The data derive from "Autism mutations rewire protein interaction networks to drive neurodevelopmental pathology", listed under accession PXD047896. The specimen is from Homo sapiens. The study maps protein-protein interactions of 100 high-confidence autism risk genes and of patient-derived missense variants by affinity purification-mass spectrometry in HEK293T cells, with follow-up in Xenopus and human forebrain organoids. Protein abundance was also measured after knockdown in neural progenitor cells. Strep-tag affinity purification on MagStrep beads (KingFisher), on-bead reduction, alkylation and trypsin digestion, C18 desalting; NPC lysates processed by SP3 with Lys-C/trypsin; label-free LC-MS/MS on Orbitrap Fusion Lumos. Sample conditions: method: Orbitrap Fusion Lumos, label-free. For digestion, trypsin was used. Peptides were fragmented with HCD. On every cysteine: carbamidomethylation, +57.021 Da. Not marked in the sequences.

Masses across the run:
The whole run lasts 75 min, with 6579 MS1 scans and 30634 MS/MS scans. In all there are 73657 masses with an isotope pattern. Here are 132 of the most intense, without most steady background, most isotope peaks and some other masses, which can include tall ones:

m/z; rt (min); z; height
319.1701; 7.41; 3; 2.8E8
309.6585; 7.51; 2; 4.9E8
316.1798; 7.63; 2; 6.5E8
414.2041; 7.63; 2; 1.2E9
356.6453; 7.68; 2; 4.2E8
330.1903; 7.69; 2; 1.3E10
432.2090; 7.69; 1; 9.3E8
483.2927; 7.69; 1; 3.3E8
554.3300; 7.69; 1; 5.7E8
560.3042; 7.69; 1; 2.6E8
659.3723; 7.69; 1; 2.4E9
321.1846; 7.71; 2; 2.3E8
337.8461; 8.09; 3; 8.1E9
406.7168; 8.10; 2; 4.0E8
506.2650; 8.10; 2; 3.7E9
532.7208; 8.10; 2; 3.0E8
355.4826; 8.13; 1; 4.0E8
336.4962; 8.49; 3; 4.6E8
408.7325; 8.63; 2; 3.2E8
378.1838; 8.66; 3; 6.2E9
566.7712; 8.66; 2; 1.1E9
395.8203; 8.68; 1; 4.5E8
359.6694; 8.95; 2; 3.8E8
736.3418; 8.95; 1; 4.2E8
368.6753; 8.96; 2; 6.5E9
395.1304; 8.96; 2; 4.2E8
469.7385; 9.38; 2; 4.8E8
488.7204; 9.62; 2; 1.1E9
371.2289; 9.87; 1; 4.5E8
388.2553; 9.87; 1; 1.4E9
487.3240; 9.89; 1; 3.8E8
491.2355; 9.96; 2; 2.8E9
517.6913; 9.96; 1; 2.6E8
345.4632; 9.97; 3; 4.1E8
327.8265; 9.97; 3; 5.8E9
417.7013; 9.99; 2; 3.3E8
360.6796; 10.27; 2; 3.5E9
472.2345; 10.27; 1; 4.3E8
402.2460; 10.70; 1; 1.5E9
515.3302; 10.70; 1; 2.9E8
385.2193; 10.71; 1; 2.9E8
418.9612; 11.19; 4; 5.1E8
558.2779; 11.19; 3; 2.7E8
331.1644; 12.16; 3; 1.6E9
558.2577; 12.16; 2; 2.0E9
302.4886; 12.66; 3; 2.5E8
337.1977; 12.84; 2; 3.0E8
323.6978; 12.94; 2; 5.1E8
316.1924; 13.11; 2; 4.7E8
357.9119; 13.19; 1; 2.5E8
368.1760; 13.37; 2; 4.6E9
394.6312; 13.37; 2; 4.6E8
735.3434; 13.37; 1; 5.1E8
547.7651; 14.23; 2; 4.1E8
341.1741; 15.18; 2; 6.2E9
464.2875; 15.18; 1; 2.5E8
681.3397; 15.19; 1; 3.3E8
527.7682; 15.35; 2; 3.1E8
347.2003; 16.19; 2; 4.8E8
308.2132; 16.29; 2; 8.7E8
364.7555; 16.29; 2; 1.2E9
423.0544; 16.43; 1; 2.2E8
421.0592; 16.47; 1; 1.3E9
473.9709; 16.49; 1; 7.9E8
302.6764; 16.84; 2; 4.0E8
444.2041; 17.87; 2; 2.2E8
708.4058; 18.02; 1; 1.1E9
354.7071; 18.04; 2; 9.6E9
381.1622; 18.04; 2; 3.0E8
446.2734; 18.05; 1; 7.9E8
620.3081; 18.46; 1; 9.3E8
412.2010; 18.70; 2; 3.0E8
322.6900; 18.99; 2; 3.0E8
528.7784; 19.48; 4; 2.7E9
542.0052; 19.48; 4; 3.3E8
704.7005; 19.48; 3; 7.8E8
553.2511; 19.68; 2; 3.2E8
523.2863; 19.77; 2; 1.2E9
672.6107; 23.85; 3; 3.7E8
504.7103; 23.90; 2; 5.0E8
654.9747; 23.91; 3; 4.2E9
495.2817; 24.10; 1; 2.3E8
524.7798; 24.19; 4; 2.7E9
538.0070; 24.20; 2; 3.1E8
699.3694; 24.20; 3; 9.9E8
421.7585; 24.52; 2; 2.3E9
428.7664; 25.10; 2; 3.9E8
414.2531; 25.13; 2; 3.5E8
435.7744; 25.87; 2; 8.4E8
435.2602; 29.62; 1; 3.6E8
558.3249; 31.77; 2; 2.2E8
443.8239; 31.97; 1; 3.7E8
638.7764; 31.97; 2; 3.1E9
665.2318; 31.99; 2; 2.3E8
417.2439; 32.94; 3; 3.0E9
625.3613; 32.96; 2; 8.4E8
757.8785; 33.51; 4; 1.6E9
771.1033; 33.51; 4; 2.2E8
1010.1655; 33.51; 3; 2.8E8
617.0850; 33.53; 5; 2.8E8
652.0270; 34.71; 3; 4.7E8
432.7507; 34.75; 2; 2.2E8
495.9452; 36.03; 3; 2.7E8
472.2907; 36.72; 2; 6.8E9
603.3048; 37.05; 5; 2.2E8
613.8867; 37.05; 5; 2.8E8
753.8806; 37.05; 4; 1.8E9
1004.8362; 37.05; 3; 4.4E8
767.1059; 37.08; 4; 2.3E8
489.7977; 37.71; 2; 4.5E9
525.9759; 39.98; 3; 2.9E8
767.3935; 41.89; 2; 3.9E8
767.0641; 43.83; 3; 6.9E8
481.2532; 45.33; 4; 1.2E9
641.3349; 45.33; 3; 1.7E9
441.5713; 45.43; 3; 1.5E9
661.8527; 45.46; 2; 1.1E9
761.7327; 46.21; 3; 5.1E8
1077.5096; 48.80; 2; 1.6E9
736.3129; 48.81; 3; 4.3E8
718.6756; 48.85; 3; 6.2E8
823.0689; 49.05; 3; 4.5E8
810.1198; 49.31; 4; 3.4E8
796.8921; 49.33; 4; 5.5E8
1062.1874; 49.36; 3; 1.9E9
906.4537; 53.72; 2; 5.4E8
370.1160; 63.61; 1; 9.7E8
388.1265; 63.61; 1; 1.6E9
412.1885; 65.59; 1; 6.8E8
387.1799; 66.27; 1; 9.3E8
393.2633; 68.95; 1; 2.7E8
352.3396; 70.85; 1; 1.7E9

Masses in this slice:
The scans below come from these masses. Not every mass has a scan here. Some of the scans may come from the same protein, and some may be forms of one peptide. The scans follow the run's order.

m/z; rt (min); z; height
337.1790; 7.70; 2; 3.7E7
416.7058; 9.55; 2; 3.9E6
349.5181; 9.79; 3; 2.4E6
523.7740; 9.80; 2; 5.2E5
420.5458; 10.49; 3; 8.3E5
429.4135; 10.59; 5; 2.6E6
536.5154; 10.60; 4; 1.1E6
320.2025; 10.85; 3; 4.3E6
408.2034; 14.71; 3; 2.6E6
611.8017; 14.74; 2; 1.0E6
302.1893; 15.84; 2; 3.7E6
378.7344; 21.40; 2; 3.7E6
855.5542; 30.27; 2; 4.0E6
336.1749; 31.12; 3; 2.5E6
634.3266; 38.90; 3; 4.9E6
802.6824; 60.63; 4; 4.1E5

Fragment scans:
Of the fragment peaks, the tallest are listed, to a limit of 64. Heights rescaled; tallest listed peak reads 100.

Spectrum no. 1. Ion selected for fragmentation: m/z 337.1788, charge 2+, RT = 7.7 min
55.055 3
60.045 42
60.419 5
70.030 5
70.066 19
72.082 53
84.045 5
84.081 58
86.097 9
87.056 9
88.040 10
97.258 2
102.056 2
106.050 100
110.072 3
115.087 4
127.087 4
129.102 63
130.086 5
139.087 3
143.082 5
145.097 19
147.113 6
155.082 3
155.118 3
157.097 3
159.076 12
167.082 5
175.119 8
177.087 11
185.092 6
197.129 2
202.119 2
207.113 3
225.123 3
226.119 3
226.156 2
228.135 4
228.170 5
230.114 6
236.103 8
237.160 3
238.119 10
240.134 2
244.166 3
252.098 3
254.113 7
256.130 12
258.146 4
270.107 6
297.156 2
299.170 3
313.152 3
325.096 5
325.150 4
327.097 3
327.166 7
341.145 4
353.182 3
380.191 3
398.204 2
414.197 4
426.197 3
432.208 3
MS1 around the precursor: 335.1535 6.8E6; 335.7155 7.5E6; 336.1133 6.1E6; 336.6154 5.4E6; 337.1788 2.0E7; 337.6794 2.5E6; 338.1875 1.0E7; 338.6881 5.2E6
Annotated peaks: 147.113 y1 +K; 258.146 y5^2+; 159.076 b2 +SA; 256.130 b3 +P; 327.166 b4 +A; 398.204 b5 +A; 129.102 y1-18; 130.086 y1-17; 238.119 b3-18; 380.191 b5-18; 60.045 a1; 228.135 a3; 299.170 a4; 240.134 internal APA; 70.066 imm P; 84.045 imm E-18; 84.081 imm K-17; 102.056 imm E
Possible identities:
1. SAPAAEK (70%)
2. PGAATEK (5%)
3. ASPPSSK (5%)
The evidence is split between these peptides.
From: GATA zinc finger domain-containing protein 1 (GATAD1, Q8WUU5), if the peptide is right

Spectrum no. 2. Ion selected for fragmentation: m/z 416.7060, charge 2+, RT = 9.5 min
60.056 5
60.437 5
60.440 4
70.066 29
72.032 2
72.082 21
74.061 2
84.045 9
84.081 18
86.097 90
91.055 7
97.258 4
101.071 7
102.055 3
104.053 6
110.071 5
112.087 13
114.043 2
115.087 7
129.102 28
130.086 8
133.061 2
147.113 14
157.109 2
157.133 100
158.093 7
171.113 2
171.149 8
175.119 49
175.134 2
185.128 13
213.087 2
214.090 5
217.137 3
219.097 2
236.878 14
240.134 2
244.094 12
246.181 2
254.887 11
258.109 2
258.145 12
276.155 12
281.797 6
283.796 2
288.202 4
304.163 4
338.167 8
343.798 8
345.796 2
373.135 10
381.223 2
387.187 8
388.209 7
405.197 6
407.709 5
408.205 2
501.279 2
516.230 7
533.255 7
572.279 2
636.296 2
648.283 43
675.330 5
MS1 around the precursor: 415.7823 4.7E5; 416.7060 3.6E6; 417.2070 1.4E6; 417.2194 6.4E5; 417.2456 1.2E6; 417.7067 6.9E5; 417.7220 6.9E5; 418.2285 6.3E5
Annotated peaks: 147.113 y1 +K; 276.155 y2 +E; 405.197 y3 +E; 533.255 y4 +Q; 648.283 y5 +D; 185.128 b2 +AI; 129.102 y1-18; 130.086 y1-17; 258.145 y2-18; 387.187 y3-18; 516.230 y4-17; 157.133 a2; 244.094 internal DQ; 258.109 internal QE; 373.135 internal DQE; 84.045 imm E-18; 84.081 imm K-17; 86.097 imm L/I; 101.071 imm Q; 102.055 imm E
Possible identities:
1. AIDQEEK (95%)
From: Lysophosphatidylcholine acyltransferase 1 (LPCAT1, Q8NF37)

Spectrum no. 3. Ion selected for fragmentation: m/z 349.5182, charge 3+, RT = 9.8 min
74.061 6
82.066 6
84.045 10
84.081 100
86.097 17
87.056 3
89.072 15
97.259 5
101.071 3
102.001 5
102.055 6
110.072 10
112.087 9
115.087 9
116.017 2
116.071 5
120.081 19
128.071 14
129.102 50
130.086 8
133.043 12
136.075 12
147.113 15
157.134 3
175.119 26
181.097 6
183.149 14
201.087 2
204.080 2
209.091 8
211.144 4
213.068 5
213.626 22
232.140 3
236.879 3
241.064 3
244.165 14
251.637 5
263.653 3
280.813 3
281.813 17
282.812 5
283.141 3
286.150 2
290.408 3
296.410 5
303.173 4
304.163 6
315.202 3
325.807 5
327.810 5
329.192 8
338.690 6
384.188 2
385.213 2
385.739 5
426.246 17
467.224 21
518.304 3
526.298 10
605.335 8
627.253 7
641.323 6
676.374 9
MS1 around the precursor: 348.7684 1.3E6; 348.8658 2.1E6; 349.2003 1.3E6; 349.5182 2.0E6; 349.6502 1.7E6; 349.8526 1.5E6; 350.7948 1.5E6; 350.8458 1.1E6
Annotated peaks: 175.119 y1 +R; 518.304 y4 +TNK; 605.335 y5 +S; 303.173 y5^2+; 676.374 y6 +A; 338.690 y6^2+; 133.043 a1; 74.061 imm T; 84.081 imm K-17; 86.097 imm L/I; 87.056 imm N; 112.087 imm R-17
Possible identities:
1. CPLASTNKR (90%)
From: Protein POLR1D, isoform 2 (POLR1D, P0DPB5)

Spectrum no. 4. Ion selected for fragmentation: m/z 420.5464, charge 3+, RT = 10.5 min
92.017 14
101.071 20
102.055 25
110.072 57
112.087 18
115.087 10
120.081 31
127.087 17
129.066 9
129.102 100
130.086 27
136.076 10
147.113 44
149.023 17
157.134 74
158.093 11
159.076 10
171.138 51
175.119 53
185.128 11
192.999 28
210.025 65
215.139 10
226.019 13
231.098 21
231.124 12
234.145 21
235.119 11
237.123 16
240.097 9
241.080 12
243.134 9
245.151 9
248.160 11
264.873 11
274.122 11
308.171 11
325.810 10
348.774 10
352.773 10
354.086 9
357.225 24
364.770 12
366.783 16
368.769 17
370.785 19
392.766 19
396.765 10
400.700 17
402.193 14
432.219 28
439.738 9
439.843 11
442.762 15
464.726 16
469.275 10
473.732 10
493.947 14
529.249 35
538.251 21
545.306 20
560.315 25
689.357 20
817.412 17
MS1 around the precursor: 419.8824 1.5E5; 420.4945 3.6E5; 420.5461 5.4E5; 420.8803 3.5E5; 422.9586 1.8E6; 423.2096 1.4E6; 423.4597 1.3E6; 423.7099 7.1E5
Annotated peaks: 175.119 y1 +R; 432.219 y3 +QE; 560.315 y4 +K; 689.357 y5 +E; 817.412 y6 +Q; 473.732 y7^2+ +E; 538.251 y8^2+ +E; 185.128 b2 +AL; 158.093 y1-17; 400.700 y6-17^2+; 464.726 y7-18^2+; 529.249 y8-18^2+; 157.134 a2; 101.071 imm Q; 102.055 imm E; 112.087 imm R-17
Possible identities:
1. ALEEQEKQER (99%)
From: ADP-ribosylation factor-like protein 13B (ARL13B, Q3SXY8)

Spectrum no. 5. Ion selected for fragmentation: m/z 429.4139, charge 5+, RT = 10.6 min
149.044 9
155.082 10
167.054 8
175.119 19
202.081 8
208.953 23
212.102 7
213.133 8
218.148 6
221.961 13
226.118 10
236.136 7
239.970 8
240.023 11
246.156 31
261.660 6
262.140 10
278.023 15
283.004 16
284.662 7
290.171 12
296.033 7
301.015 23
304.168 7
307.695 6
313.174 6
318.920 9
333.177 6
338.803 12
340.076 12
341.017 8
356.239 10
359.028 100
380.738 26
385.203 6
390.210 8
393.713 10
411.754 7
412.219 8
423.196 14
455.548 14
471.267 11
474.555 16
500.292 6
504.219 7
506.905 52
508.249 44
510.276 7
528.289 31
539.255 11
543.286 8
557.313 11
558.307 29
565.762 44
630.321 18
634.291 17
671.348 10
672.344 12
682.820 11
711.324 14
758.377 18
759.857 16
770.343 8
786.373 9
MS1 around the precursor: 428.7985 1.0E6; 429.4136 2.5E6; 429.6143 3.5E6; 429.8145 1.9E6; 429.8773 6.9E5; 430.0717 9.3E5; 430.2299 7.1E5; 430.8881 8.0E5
Annotated peaks: 175.119 y1 +R; 246.156 y2 +A; 630.321 y6; 393.713 y7^2+ +R; 508.249 y10^2+ +GGD; 565.762 y11^2+ +D; 634.291 y12^2+ +H; 423.196 y12^3+; 682.820 y13^2+ +P; 455.548 y13^3+; 711.324 y14^2+ +G; 474.555 y14^3+; 759.857 y15^2+ +P; 506.905 y15^3+; 539.255 y16^3+ +P; 356.239 b3 +RKA; 471.267 b4 +D; 236.136 b4^2+; 528.289 b5 +G; 313.174 b6^2+ +P; 390.210 b8^2+ +PG; 385.203 y7-17^2+; 510.276 b5-18; 304.168 b6-18^2+; 500.292 a5; 155.082 internal GP; 504.219 internal PGPHD
Possible identities:
1. RKADGPPGPHDGGDRPSAEAR (99%)
From: TBC1 domain family member 10B (TBC1D10B, Q4KMP7)

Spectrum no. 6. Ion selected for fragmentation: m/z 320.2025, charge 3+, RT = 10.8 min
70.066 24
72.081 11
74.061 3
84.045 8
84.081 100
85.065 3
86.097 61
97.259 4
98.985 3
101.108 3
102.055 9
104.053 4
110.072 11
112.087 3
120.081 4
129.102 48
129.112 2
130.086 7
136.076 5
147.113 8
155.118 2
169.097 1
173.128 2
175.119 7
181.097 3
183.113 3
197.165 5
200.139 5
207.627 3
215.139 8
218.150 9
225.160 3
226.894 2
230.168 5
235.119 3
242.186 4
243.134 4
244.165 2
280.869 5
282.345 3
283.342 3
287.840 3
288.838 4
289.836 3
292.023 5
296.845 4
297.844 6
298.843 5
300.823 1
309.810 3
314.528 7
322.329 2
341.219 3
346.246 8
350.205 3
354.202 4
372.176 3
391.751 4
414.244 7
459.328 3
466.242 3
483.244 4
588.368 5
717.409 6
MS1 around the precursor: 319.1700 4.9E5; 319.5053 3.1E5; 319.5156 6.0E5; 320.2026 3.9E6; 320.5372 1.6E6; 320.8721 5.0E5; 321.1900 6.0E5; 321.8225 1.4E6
Annotated peaks: 147.113 y1 +K; 74.061 y1^2+; 218.150 y2 +A; 346.246 y3 +K; 459.328 y4 +L; 230.168 y4^2+; 588.368 y5 +E; 717.409 y6 +E; 242.186 b2 +KL; 129.102 y1-18; 130.086 y1-17; 200.139 y2-18; 350.205 y6-18^2+; 225.160 b2-17; 354.202 b3-17; 483.244 b4-17; 101.108 a1; 314.528 prec-17^3+; 372.176 internal LEE; 84.045 imm E-18; 84.081 imm K-17; 86.097 imm L/I; 102.055 imm E
Possible identities:
1. KLEELKAK (99%)
From: Translation machinery-associated protein 7 (TMA7, Q9Y2S6) (or a close relative)

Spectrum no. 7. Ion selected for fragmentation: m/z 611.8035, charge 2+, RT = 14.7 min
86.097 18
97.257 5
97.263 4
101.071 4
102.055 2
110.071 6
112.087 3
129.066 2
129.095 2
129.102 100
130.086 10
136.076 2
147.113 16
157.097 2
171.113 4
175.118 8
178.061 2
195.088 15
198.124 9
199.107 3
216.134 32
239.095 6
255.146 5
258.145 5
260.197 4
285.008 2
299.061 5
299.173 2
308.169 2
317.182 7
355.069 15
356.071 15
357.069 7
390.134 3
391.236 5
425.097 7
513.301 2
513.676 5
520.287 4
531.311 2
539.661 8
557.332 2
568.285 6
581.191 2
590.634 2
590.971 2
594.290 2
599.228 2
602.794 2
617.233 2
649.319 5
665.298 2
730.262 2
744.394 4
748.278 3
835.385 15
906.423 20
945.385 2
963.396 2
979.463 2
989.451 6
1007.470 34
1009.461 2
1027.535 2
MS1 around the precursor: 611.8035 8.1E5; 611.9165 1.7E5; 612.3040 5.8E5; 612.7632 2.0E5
Annotated peaks: 147.113 y1 +K; 260.197 y2 +I; 391.236 y3 +M; 649.319 y5 +EE; 835.385 y7 +GE; 906.423 y8 +A; 1007.470 y9 +T; 568.285 y10^2+ +K; 216.134 b2 +SK; 317.182 b3 +T; 129.102 y1-18; 130.086 y1-17; 989.451 y9-18; 198.124 b2-18; 199.107 b2-17; 299.173 b3-18; 602.794 prec-18^2+; 101.071 internal AG-28; 129.066 internal AG; 390.134 internal EEM; 86.097 imm L/I; 102.055 imm E
Possible identities:
1. SKTAGEEEMIK (99%)
From: Protein FRG1 (FRG1, Q14331)

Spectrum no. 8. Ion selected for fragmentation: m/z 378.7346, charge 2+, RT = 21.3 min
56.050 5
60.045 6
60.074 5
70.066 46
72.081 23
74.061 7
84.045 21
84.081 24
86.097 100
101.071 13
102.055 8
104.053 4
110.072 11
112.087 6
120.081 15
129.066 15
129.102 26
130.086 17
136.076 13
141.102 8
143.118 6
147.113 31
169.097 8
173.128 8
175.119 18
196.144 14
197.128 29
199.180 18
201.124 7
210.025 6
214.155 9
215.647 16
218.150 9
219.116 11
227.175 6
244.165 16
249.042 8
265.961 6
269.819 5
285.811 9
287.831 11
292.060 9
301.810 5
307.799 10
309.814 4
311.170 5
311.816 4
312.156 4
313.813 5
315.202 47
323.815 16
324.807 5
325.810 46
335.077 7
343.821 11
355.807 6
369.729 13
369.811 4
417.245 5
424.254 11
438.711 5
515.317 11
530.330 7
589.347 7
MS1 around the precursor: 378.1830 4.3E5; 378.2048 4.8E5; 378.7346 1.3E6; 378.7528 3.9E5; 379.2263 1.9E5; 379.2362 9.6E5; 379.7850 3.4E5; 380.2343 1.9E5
Annotated peaks: 147.113 y1 +K; 218.150 y2 +A; 315.202 y3 +P; 515.317 y5 +SL; 129.102 y1-18; 130.086 y1-17; 201.124 y2-17; 311.170 b3-18; 312.156 b3-17; 424.254 b4-18; 101.071 a1; 214.155 a2; 369.729 prec-18^2+; 60.045 imm S; 70.066 imm P; 84.045 imm Q-17; 84.081 imm K-17; 86.097 imm L/I
Possible identities:
1. QISLPAK (65%)
From: Mitochondrial glutamate carrier 1 (SLC25A22, Q9H936), if the peptide is right

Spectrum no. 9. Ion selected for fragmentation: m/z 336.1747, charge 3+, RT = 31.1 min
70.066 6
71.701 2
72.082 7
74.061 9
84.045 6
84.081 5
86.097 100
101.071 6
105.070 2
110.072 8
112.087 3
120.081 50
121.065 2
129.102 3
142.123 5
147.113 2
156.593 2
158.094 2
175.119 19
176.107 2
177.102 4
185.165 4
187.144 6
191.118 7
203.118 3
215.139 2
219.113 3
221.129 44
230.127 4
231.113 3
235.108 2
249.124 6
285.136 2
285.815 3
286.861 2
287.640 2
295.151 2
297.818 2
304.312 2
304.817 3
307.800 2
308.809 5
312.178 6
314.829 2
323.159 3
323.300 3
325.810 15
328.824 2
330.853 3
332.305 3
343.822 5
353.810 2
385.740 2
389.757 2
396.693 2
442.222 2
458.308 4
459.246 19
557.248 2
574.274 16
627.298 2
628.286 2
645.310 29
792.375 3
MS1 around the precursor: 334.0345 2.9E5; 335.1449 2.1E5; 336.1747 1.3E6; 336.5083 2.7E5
Annotated peaks: 175.119 y1 +R; 312.178 y2 +H; 156.593 y2^2+; 459.246 y3 +F; 230.127 y3^2+; 574.274 y4 +D; 287.640 y4^2+; 645.310 y5 +A; 323.159 y5^2+; 792.375 y6 +F; 396.693 y6^2+; 215.139 b2 +IT; 158.094 y1-17; 295.151 y2-17; 442.222 y3-17; 557.248 y4-17; 627.298 y5-18; 628.286 y5-17; 187.144 a2; 191.118 internal FA-28; 219.113 internal FA; 221.129 internal TF-28; 231.113 internal TF-18; 249.124 internal TF; 285.136 internal FH; 74.061 imm T; 86.097 imm L/I; 110.072 imm H; 112.087 imm R-17; 120.081 imm F
Possible identities:
1. ITFADFHR (99%)
From: Lysophosphatidylcholine acyltransferase 1 (LPCAT1, Q8NF37)

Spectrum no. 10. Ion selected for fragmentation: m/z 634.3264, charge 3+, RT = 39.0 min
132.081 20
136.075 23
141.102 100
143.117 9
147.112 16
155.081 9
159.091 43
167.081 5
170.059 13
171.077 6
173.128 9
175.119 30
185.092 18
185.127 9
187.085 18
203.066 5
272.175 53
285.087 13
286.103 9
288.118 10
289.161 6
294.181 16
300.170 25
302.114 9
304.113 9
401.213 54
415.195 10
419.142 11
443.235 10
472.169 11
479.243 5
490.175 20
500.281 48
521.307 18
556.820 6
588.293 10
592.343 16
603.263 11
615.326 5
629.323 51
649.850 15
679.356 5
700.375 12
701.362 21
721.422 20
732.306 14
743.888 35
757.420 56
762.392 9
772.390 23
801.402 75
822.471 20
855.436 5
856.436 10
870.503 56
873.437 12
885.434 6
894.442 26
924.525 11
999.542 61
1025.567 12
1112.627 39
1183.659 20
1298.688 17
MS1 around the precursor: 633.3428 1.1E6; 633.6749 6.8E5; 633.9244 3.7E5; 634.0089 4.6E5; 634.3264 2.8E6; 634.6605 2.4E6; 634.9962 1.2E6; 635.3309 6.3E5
Annotated peaks: 175.119 y1 +R; 700.375 y5; 743.888 y11^2+; 801.402 y12^2+ +N[Deamidated]; 300.170 b2 +WL; 415.195 b3 +N[Deamidated]; 272.175 a2; 136.075 imm Y; 159.091 imm W
Possible identities:
1. WLN[Deamidated]QQTRWSKSYFR (35%)
2. WLNQQTRWSKSYFR at M+1 (30%)
The extra dalton could be deamidation or an isotope peak.
From: Hyaluronan synthase 2 (HAS2, Q92819) (or a close relative), if the peptide is right

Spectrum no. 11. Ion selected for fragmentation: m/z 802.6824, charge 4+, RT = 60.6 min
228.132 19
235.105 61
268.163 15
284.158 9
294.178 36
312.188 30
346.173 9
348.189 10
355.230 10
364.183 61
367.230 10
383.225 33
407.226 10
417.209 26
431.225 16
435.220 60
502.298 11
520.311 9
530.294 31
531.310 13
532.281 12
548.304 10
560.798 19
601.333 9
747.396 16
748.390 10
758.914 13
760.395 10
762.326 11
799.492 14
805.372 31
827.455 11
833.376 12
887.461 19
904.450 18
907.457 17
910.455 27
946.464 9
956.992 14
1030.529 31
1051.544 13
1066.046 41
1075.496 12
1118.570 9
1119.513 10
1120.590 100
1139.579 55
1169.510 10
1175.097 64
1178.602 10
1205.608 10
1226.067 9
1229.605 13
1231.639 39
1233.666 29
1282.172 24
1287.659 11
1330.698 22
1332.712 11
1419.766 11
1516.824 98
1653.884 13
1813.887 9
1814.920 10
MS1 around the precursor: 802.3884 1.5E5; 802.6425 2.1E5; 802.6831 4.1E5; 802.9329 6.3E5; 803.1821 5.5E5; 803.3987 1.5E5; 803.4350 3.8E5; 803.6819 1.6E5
Annotated peaks: 747.396 y6; 910.455 y7 +Y; 1120.590 y9 +PI; 560.798 y9^2+; 1233.666 y10 +L; 1419.766 y12 +SV; 1516.824 y13 +P; 758.914 y13^2+; 1653.884 y14 +H; 907.457 y15^2+ +C; 956.992 y16^2+ +V; 1030.529 y17^2+ +F; 1066.046 y18^2+ +A; 1139.579 y19^2+ +F; 1175.097 y20^2+ +A; 1231.639 y21^2+ +I; 1282.172 y22^2+ +T; 1330.698 y23^2+ +P; 887.461 y23^3+; 364.183 b3 +TVY; 435.220 b4 +A; 548.304 b5 +L; 346.173 b3-18; 417.209 b4-18; 530.294 b5-18; 407.226 a4; 520.311 a5; 235.105 internal YA; 284.158 internal PSV; 294.178 internal LPT-18; 312.188 internal LPT; 348.189 internal YAL; 383.225 internal ALPT; 601.333 internal PTIAFA
Possible identities:
1. TVYALPTIAFAFVCHPSVLPIYSELKDR (99%)
From: Sodium-coupled neutral amino acid symporter 1 (SLC38A1, Q9H2H9)

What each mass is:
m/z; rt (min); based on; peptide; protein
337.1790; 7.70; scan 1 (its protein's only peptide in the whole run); SAPAAEK (uncertain); GATAD1, if the peptide is right (rests on one peptide)
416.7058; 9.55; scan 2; AIDQEEK; LPCAT1
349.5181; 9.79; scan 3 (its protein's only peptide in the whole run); CPLASTNKR; POLR1D (rests on one peptide)
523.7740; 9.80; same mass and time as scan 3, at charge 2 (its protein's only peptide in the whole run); CPLASTNKR; POLR1D (rests on one peptide)
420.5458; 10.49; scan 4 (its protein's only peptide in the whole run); ALEEQEKQER; ARL13B (rests on one peptide)
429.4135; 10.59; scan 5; RKADGPPGPHDGGDRPSAEAR; TBC1D10B
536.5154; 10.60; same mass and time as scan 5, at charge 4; RKADGPPGPHDGGDRPSAEAR; TBC1D10B
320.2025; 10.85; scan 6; KLEELKAK; TMA7 (or a close relative)
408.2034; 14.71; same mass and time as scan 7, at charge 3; SKTAGEEEMIK; FRG1
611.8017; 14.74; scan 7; SKTAGEEEMIK; FRG1
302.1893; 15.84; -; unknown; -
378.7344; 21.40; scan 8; QISLPAK (uncertain); SLC25A22, if the peptide is right
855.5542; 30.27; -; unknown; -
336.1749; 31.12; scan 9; ITFADFHR; LPCAT1
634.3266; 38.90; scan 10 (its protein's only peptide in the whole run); WLN[Deamidated]QQTRWSKSYFR (only a guess); HAS2 (or a close relative), if the peptide is right (rests on one peptide)
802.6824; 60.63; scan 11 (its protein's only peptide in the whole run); TVYALPTIAFAFVCHPSVLPIYSELKDR; SLC38A1 (rests on one peptide)

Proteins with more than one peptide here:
- Scans 2 and 9: 2 peptides of Lysophosphatidylcholine acyltransferase 1 (LPCAT1, Q8NF37). These scans cover residues 462-468 and 471-478 of its 534 residues.